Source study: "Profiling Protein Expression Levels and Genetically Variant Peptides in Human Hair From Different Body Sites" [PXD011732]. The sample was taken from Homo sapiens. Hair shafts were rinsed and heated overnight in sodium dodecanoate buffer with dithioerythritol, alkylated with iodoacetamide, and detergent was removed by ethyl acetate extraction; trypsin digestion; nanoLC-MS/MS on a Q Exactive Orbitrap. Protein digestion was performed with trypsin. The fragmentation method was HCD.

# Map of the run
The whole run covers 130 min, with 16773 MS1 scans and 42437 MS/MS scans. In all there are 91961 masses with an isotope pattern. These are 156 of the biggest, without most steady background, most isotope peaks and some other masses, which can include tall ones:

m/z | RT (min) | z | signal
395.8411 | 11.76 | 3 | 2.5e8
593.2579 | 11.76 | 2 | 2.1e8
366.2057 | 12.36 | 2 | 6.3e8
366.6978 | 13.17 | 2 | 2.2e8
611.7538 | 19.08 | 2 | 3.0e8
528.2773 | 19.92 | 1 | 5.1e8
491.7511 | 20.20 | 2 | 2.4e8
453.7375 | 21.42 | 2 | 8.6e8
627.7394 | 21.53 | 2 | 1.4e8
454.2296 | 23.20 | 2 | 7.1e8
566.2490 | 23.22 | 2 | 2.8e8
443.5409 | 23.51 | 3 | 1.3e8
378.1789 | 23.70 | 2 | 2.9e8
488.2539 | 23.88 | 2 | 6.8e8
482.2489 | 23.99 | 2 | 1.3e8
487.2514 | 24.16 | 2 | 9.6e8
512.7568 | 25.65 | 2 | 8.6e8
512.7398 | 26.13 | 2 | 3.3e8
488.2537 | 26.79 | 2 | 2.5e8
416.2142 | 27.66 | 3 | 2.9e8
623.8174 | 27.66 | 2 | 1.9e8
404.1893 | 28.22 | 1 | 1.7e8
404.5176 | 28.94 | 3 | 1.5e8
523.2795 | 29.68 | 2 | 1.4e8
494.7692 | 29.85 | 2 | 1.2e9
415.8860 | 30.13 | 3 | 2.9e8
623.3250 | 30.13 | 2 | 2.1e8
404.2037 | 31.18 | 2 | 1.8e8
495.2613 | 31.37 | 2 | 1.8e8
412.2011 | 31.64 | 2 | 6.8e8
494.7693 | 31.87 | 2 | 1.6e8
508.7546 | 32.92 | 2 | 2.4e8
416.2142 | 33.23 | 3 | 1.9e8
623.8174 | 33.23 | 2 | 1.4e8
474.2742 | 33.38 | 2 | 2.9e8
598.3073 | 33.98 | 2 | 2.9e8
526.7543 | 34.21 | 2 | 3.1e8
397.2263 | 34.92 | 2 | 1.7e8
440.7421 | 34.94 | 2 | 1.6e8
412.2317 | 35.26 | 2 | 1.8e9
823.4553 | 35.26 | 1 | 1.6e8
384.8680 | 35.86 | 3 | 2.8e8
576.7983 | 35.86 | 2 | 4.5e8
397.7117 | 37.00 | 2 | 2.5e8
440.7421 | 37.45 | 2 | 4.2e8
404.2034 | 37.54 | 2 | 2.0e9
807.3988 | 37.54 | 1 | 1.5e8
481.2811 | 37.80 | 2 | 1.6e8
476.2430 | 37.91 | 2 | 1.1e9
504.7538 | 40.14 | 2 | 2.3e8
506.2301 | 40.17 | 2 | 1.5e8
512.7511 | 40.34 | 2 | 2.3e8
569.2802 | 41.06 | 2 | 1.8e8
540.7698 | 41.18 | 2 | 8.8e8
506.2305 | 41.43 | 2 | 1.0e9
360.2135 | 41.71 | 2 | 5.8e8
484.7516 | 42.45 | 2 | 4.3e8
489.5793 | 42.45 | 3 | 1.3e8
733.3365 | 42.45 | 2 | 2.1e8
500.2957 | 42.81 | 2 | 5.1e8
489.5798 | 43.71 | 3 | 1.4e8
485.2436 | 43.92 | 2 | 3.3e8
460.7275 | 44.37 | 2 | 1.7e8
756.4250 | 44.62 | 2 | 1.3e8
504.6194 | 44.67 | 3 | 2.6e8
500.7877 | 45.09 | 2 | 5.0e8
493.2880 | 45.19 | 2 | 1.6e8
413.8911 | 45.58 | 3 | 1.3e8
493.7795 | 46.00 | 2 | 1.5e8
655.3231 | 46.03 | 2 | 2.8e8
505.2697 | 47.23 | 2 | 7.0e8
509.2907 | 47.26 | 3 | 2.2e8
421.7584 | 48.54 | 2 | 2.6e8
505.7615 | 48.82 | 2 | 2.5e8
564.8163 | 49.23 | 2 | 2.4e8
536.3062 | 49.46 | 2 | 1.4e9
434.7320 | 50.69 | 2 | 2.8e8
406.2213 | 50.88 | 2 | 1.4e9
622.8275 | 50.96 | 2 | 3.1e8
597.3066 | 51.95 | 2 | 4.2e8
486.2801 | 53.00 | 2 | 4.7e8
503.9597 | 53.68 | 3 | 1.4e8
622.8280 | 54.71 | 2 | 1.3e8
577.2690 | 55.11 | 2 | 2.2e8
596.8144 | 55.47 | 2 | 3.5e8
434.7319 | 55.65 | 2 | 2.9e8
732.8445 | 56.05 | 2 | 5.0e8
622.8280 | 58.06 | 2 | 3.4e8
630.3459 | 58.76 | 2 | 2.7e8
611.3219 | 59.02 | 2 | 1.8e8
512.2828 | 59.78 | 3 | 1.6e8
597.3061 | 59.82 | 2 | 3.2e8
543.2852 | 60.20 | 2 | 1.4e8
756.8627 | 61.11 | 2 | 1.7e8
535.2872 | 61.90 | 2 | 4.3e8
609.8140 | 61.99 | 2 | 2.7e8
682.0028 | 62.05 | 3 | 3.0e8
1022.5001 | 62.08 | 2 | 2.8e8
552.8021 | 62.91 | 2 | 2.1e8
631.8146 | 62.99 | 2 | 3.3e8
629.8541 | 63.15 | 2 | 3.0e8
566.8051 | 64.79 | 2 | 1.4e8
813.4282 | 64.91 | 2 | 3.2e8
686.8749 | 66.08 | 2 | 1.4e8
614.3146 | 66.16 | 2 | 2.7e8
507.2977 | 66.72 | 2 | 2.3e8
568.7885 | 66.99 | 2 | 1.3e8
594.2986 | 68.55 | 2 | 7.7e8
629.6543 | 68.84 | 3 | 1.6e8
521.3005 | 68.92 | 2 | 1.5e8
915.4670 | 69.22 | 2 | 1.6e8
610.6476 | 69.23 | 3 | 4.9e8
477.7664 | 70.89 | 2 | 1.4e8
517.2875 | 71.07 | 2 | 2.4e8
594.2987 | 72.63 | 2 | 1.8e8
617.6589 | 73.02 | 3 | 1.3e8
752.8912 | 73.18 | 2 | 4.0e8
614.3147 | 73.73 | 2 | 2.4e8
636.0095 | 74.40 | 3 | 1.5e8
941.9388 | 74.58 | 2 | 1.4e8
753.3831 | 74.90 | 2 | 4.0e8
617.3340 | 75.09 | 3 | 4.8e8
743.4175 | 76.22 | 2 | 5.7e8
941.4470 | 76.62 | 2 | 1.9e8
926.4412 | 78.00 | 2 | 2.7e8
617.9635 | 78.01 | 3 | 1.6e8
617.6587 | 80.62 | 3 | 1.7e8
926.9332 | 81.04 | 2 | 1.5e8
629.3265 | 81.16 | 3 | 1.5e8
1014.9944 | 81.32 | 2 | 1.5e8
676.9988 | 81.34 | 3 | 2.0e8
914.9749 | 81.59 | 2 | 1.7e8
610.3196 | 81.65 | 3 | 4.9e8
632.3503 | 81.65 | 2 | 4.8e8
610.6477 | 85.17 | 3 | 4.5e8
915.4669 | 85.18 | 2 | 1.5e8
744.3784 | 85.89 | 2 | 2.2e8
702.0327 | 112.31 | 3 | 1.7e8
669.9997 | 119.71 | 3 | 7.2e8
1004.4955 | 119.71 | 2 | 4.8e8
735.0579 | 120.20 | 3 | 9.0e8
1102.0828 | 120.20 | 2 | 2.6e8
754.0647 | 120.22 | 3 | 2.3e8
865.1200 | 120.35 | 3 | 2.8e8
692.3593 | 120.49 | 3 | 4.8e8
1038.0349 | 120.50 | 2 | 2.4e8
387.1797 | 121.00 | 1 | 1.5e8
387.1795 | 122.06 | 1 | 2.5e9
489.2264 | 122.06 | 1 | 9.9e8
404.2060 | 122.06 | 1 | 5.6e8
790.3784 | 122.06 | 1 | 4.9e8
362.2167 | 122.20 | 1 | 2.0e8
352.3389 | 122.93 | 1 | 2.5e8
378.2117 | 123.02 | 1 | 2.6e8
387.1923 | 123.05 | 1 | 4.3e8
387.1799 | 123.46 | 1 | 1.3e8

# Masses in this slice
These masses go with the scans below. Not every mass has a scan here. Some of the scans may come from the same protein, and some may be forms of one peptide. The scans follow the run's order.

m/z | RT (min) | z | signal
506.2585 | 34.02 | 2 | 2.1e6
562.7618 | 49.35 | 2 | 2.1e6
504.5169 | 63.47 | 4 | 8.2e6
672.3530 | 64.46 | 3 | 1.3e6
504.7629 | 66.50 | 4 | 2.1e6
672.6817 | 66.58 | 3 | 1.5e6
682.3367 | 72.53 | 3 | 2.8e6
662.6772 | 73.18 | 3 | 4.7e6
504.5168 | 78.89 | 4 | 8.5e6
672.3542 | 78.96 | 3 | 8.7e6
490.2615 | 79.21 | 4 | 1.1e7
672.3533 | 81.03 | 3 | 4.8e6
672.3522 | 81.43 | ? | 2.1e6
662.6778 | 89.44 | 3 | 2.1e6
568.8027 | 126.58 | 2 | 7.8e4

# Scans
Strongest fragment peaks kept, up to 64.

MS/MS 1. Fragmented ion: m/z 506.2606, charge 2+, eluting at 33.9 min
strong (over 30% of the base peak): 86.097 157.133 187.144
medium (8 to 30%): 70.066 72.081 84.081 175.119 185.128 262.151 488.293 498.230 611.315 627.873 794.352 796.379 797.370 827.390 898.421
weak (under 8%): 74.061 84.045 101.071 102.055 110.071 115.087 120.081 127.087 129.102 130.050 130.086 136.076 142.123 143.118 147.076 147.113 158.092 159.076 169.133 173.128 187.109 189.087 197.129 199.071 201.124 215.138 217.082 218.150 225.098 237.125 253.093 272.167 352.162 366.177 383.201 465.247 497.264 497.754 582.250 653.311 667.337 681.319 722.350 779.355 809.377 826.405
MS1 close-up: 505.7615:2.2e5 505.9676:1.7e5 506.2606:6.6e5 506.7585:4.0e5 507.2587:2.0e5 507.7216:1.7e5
Labelled peaks:
y1 +Q 147.076
y3 +HV 383.201
y4 +D 498.230
y5 +L 611.315
y7 +SE 827.390
y8 +A 898.421
b2 +LA 185.128
y1-NH3 130.050
y3-NH3 366.177
y6-H2O 722.350
y7-H2O 809.377
a2 157.133
int(AS) 159.076
int(SE-CO) 189.087
int(SE-H2O) 199.071
int(SE) 217.082
int(DH-CO) 225.098
int(DH) 253.093
int(DHV) 352.162
int(LDHV) 465.247
immonium V 72.081
immonium E-H2O 84.045
immonium L/I 86.097
immonium Q 101.071
immonium E 102.055
immonium H 110.071
Best hit: LASELDHVQ
Chance of being right: 99%

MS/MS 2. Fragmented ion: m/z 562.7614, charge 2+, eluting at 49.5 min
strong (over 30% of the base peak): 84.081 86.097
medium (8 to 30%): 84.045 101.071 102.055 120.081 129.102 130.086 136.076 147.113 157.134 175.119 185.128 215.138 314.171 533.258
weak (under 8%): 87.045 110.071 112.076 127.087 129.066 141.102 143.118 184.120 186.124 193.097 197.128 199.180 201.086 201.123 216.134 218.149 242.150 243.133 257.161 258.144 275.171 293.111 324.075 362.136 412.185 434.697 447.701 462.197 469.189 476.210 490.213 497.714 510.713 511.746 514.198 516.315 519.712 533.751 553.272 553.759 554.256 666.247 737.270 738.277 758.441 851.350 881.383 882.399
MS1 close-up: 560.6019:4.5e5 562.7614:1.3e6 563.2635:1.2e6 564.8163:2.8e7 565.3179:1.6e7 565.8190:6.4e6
Labelled peaks: -
Best hit: no peptide assigned

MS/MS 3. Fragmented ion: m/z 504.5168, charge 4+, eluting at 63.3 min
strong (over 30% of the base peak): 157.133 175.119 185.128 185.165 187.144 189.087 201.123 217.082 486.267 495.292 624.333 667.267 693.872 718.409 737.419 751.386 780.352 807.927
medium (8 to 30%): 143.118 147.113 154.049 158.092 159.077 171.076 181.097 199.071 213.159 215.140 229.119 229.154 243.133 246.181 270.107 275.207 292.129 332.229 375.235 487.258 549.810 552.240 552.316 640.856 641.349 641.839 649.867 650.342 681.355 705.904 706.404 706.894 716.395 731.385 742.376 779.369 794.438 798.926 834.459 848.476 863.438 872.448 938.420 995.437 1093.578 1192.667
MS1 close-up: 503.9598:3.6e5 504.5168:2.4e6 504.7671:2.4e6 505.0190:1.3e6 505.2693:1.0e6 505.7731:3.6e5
Labelled peaks:
y1 +K 147.113
y2 +K 275.207
y4 +GY 495.292
y5 +E 624.333
y6 +L 737.419
y9 +QEV 1093.578
y11++ +H[Carbamidomethyl]V 693.872
y12++ +D 751.386
y13++ +L 807.927
y14++ +E 872.448
b2 +LA 185.128
y12-H2O++ 742.376
y13-H2O++ 798.926
y14-H2O++ 863.438
a2 157.133
int(ELDH[Carbamidomethyl]) 552.240
Best hit: LASELDH[Carbamidomethyl]VQEVLEGYKK
Chance of being right: 60%
Close rivals: LASELDHVQEVLEGYK[Carbamidomethyl]K (confidence 5%); other (confidence 35%)

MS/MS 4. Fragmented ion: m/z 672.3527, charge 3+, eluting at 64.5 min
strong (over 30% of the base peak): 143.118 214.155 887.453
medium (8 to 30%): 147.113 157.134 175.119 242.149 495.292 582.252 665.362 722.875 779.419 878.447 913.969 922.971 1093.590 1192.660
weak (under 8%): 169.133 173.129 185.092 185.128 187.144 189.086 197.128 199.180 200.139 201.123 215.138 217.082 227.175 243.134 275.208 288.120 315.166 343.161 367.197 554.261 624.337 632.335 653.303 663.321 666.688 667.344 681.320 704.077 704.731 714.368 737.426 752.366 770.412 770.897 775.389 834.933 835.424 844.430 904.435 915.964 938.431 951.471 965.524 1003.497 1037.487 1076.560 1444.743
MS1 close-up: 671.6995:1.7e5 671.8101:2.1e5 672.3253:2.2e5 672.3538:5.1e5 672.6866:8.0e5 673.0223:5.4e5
Labelled peaks:
y1 +K 147.113
y2 +K 275.208
y4 +GY 495.292
y5 +E 624.337
y6 +L 737.426
y8 +EV 965.524
y9 +Q 1093.590
y10 +V 1192.660
y11++ +H 665.362
y12 +D 1444.743
y12++ 722.875
y13++ +L 779.419
y15++ +SE 887.453
y16++ +A 922.971
b2 +[Carbamidomethyl]-LA 242.149
y9-NH3 1076.560
y12-NH3++ 714.368
y13-H2O++ 770.412
y13-NH3++ 770.897
y14-H2O++ 834.933
y14-NH3++ 835.424
y15-H2O++ 878.447
y16-H2O++ 913.969
b13-NH3++ 752.366
a1 143.118
a2 214.155
int(SE-CO) 189.086
int(EL-CO) 215.138
int(SE) 217.082
int(EL) 243.134
int(ASE) 288.120
Best hit: [Carbamidomethyl]-LASELDHVQEVLEGYKK
Chance of being right: 70%
Close rivals: other (confidence 30%)

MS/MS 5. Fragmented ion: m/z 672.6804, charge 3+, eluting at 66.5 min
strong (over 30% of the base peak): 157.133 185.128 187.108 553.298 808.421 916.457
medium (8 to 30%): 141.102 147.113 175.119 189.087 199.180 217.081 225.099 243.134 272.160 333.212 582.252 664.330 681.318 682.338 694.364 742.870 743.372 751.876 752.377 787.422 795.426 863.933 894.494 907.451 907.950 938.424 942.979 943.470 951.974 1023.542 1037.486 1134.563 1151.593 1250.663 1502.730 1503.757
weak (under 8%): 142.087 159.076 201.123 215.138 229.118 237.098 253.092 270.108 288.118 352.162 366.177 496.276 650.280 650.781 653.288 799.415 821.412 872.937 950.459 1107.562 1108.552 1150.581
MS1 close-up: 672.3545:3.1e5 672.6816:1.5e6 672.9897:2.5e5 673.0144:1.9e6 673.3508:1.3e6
Labelled peaks:
y1 +K 147.113
y2 +K[Carboxymethyl] 333.212
y3 +Y 496.276
y4 +G 553.298
y5 +E 682.338
y6 +L 795.426
y7 +V 894.494
y8 +E 1023.542
y9 +Q 1151.593
y10 +V 1250.663
y11++ +H 694.364
y12++ +D 751.876
y13++ +L 808.421
y14++ +E 872.937
y15++ +S 916.457
y16++ +A 951.974
b2 +LA 185.128
b3 +S 272.160
y5-H2O 664.330
y9-NH3 1134.563
y12-H2O++ 742.870
y13-H2O++ 799.415
y14-H2O++ 863.933
y15-H2O++ 907.451
y15-NH3++ 907.950
y16-H2O++ 942.979
y16-NH3++ 943.470
b14-NH3++ 752.377
a2 157.133
int(AS) 159.076
int(SE-CO) 189.087
int(LD-CO) 201.123
int(EL-CO) 215.138
int(SE) 217.081
int(DH-CO) 225.099
int(LD) 229.118
int(EL) 243.134
int(DH) 253.092
int(ASE-H2O) 270.108
int(ASE) 288.118
int(DHV) 352.162
int(LDH) 366.177
y12-H2O++ isotope 743.372
Best hit: LASELDHVQEVLEGYK[Carboxymethyl]K
Chance of being right: 70%
Close rivals: other (confidence 30%)

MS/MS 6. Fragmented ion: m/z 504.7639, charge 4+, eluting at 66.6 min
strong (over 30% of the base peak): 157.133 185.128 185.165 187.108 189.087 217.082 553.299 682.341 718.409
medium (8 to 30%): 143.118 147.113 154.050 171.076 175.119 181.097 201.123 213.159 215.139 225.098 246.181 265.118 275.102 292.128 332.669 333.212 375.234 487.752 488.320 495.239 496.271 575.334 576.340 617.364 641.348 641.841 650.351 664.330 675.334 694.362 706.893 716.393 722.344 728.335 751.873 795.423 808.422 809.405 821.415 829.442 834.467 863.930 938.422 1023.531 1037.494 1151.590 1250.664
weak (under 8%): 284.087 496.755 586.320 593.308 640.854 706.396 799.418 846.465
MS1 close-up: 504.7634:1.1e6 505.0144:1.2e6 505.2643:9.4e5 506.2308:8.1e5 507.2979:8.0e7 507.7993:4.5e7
Labelled peaks:
y1 +K 147.113
y2 +K[Carboxymethyl] 333.212
y3 +Y 496.271
y4 +G 553.299
y5 +E 682.341
y6 +L 795.423
y8 +EV 1023.531
y9 +Q 1151.590
y10 +V 1250.664
y11++ +H 694.362
y12++ +D 751.873
y13++ +L 808.422
b2 +LA 185.128
y5-H2O 664.330
y5-H2O++ 332.669
y13-H2O++ 799.418
y14-H2O++ 863.930
a2 157.133
Best hit: LASELDHVQEVLEGYK[Carboxymethyl]K
Chance of being right: 70%
Close rivals: other (confidence 30%)

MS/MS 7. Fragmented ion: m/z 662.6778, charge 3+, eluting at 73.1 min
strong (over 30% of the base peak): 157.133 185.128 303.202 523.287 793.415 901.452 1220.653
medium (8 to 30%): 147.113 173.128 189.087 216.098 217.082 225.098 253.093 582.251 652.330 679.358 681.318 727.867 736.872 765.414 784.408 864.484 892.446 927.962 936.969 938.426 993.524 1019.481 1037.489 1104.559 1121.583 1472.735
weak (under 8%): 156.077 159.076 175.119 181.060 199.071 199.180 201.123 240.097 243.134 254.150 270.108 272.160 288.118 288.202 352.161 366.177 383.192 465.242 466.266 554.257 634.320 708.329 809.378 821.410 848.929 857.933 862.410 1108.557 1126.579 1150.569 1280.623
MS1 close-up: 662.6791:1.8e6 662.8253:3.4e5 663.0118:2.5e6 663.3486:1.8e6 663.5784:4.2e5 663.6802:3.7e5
Against scan 1, this peptide measures about 974.50 Da heavier. The peaks in common include that scan's b2. Moved by the same mass: that scan's y1 to 1121.583 (y9 here), y4 to 1472.735 (y12 here).
Labelled peaks:
y1 +K 147.113
y2 +K[Formyl] 303.202
y3 +Y 466.266
y4 +G 523.287
y5 +E 652.330
y6 +L 765.414
y7 +V 864.484
y8 +E 993.524
y9 +Q 1121.583
y10 +V 1220.653
y11++ +H 679.358
y12 +D 1472.735
y12++ 736.872
y13++ +L 793.415
y14++ +E 857.933
y15++ +S 901.452
y16++ +A 936.969
b2 +LA 185.128
b3 +S 272.160
y5-H2O 634.320
y9-NH3 1104.559
y12-H2O++ 727.867
y13-H2O++ 784.408
y14-H2O++ 848.929
y15-H2O++ 892.446
y16-H2O++ 927.962
b3-H2O 254.150
b4-H2O 383.192
a2 157.133
int(AS) 159.076
int(SE-CO) 189.087
int(SE-H2O) 199.071
int(SE) 217.082
int(DH-CO) 225.098
int(EL) 243.134
int(DH) 253.093
int(ASE-H2O) 270.108
int(ASE) 288.118
int(DHV) 352.161
int(LDH) 366.177
int(LDHV) 465.242
Best hit: LASELDHVQEVLEGYK[Formyl]K
Chance of being right: 90%

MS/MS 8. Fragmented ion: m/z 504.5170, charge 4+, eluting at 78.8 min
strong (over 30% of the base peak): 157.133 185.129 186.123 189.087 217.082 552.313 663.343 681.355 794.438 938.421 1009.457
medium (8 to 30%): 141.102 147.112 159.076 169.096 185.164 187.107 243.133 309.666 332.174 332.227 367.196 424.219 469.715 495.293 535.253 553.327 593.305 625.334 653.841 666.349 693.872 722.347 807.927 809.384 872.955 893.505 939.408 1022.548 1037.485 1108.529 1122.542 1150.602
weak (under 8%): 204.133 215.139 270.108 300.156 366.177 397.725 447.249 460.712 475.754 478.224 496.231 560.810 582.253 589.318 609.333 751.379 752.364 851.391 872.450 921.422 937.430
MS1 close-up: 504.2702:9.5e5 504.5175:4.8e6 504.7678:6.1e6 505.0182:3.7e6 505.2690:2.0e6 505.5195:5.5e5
Labelled peaks:
y1 +K[Carbamidomethyl] 204.133
y2 +K 332.227
y3 +Y 495.293
y4 +G 552.313
y5 +E 681.355
y6 +L 794.438
y6++ 397.725
y7 +V 893.505
y8 +E 1022.548
y9 +Q 1150.602
y10++ +V 625.334
y11++ +H 693.872
y12++ +D 751.379
y13++ +L 807.927
y14++ +E 872.450
b2 +LA 185.129
b10 1122.542
y1-H2O 186.123
y1-NH3 187.107
y5-H2O 663.343
y5-H2O++ 332.174
b8-H2O++ 424.219
b14-NH3++ 752.364
a2 157.133
int(AS) 159.076
int(SE-CO) 189.087
int(EL-CO) 215.139
int(SE) 217.082
int(EL) 243.133
int(LEG) 300.156
int(LDH) 366.177
y14++ isotope 872.955
Best hit: LASELDHVQEVLEGYKK[Carbamidomethyl]
Chance of being right: 50%
Close rivals: LASELDHVQEVLEGYK[Carbamidomethyl]K (confidence 25%); other (confidence 25%)

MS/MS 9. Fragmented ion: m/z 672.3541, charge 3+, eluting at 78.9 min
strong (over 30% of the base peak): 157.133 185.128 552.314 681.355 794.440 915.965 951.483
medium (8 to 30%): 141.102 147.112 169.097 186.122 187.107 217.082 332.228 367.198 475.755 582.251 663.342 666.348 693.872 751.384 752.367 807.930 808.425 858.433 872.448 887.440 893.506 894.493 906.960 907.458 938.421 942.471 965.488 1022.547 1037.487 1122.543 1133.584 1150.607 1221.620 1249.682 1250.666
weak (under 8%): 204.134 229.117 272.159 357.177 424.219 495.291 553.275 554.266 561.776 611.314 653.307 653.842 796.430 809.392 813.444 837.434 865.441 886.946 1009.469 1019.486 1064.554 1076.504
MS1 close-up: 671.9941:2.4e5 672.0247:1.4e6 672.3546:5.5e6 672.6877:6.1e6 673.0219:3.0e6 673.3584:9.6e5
Compared with scan 7, this peptide measures about 29.03 Da heavier. Shared peaks include scan 7's b2 and b3. Moved by the same mass: scan 7's y2 to 332.228, y3 to 495.291, y4 to 552.314, y5 to 681.355, y6 to 794.440.
Labelled peaks:
y1 +K[Carbamidomethyl] 204.134
y2 +K 332.228
y3 +Y 495.291
y4 +G 552.314
y5 +E 681.355
y6 +L 794.440
y7 +V 893.506
y8 +E 1022.547
y9 +Q 1150.607
y10 +V 1249.682
y11++ +H 693.872
y12++ +D 751.384
y13++ +L 807.930
y14++ +E 872.448
y15++ +S 915.965
y16++ +A 951.483
b2 +LA 185.128
b3 +S 272.159
b8 865.441
b10 +QE 1122.543
b10++ 561.776
b11 +V 1221.620
b11++ 611.314
y1-H2O 186.122
y1-NH3 187.107
y5-H2O 663.342
y9-NH3 1133.584
y15-H2O++ 906.960
y15-NH3++ 907.458
y16-H2O++ 942.471
b8-H2O++ 424.219
b14-NH3++ 752.367
a2 157.133
precursor-H2O+++ 666.348
int(SE) 217.082
int(LD) 229.117
int(VQE) 357.177
y13++ isotope 808.425
Best hit: LASELDHVQEVLEGYKK[Carbamidomethyl]
Chance of being right: 70%
Close rivals: LASELDHVQEVLEGYK[Carbamidomethyl]K (confidence 5%); other (confidence 25%)

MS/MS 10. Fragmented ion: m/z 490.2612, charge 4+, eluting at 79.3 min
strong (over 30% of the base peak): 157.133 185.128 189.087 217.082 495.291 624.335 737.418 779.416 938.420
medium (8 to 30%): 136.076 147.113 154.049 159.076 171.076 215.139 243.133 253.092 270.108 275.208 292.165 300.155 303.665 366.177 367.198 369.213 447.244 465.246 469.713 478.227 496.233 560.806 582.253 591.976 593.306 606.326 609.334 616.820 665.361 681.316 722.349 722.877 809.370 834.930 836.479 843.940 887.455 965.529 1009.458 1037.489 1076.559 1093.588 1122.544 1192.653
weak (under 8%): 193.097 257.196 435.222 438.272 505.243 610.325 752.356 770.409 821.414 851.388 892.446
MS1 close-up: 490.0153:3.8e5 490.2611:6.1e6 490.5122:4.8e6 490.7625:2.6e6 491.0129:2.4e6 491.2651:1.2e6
Relative to scan 7, the neutral mass is about 28.00 Da lighter. The peaks in common include scan 7's b2 and y1. Shifted by that mass: scan 7's y2 to 275.208, y3 to 438.272, y4 to 495.291, y5 to 624.335, y6 to 737.418.
Labelled peaks:
y1 +K 147.113
y2 +K 275.208
y3 +Y 438.272
y4 +G 495.291
y5 +E 624.335
y6 +L 737.418
y6++ 369.213
y7 +V 836.479
y8 +E 965.529
y9 +Q 1093.588
y10 +V 1192.653
y11++ +H 665.361
y12++ +D 722.877
y13++ +L 779.416
y14++ +E 843.940
y15++ +S 887.455
y15+++ 591.976
b2 +LA 185.128
b10 1122.544
y2-H2O 257.196
y5-H2O 606.326
y5-H2O++ 303.665
y9-NH3 1076.559
y13-H2O++ 770.409
y14-H2O++ 834.930
a2 157.133
int(AS) 159.076
int(SE-CO) 189.087
int(EL-CO) 215.139
int(SE) 217.082
int(EL) 243.133
int(DH) 253.092
int(YK) 292.165
int(LEG) 300.155
int(LDH) 366.177
int(LDHV) 465.246
int(EGYK) 478.227
immonium Y 136.076
Best hit: LASELDHVQEVLEGYKK
Chance of being right: 99%

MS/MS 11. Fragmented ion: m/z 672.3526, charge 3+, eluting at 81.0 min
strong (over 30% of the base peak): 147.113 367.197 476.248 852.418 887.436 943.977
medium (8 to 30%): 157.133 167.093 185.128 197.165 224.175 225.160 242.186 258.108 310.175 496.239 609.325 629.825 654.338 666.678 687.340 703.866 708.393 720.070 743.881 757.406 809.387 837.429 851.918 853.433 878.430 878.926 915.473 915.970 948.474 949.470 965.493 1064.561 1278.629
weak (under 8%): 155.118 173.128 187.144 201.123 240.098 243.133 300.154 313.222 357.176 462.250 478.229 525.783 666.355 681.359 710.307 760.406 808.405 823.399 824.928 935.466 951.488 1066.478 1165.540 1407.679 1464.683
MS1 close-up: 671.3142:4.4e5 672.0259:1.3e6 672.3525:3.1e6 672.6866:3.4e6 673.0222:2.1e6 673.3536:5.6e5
Labelled peaks:
y1 +K 147.113
y15++ 915.970
y16++ +A 951.488
b2 +LA 185.128
b7 823.399
b11 1278.629
a2 157.133
precursor-H2O+++ 666.355
precursor-NH3+++ 666.678
Best hit: LASELDH[Carbamidomethyl]VQEVLEGYKK
Chance of being right: 15%
Close rivals: LASELDHVQEVLE[Carbamidomethyl]GYKK (confidence 5%); LASELDHVQEVLEGYK[Carbamidomethyl]K (confidence 5%); other (confidence 75%)

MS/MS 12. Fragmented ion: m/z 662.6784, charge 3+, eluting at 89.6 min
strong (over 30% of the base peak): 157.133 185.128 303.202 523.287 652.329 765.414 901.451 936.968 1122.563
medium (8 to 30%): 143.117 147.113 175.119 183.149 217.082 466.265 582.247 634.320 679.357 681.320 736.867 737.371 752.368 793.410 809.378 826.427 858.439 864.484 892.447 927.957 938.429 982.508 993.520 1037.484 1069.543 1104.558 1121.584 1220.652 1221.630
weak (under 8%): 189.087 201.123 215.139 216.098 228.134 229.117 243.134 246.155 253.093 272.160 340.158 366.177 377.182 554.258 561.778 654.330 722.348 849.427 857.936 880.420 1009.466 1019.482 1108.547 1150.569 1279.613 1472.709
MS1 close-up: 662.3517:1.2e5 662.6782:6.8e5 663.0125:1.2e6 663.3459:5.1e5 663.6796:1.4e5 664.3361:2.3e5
The same precursor as scan 7, but 17 min later. Shared peaks include that scan's y9, y10, y11++, y12++, y13++, y14++, y15++ and y16++.
Labelled peaks:
y1 +K 147.113
y2 +K[Formyl] 303.202
y3 +Y 466.265
y4 +G 523.287
y5 +E 652.329
y6 +L 765.414
y7 +V 864.484
y8 +E 993.520
y9 +Q 1121.584
y10 +V 1220.652
y11++ +H 679.357
y12++ +D 736.867
y13++ +L 793.410
y14++ +E 857.936
y15++ +S 901.451
y16++ +A 936.968
b2 +LA 185.128
b3 +S 272.160
b10++ 561.778
y5-H2O 634.320
y9-NH3 1104.558
y14-NH3++ 849.427
y15-H2O++ 892.447
y16-H2O++ 927.957
b14-NH3++ 752.368
a2 157.133
int(SE-CO) 189.087
int(LD-CO) 201.123
int(EL-CO) 215.139
int(SE) 217.082
int(VQ) 228.134
int(LD) 229.117
int(EL) 243.134
int(DH) 253.093
int(LDH) 366.177
int(GYK[Formyl]) 377.182
y12++ isotope 737.371
y14++ isotope 858.439
Best hit: LASELDHVQEVLEGYK[Formyl]K
Chance of being right: 85%
Close rivals: other (confidence 15%)

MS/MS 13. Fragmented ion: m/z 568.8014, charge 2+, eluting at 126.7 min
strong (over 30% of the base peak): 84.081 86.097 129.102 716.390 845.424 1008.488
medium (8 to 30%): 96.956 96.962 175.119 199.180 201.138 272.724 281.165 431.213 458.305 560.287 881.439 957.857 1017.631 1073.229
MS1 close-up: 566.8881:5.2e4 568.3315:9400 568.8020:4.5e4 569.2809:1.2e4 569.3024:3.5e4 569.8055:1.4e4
Labelled peaks: -
Best hit: no confident match

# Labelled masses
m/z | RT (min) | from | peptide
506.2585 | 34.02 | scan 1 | LASELDHVQ
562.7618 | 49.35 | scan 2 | unlabelled
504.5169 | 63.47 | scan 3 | LASELDH[Carbamidomethyl]VQEVLEGYKK (uncertain)
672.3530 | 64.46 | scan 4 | [Carbamidomethyl]-LASELDHVQEVLEGYKK (uncertain)
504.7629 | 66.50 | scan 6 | LASELDHVQEVLEGYK[Carboxymethyl]K (uncertain)
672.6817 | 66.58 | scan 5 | LASELDHVQEVLEGYK[Carboxymethyl]K (uncertain)
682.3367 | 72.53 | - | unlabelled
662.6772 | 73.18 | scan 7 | LASELDHVQEVLEGYK[Formyl]K
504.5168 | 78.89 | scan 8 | LASELDHVQEVLEGYKK[Carbamidomethyl] (only a guess)
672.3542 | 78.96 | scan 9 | LASELDHVQEVLEGYKK[Carbamidomethyl] (uncertain)
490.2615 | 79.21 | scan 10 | LASELDHVQEVLEGYKK
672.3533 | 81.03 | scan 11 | LASELDH[Carbamidomethyl]VQEVLEGYKK (only a guess)
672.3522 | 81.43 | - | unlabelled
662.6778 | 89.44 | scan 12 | LASELDHVQEVLEGYK[Formyl]K
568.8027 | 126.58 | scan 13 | unlabelled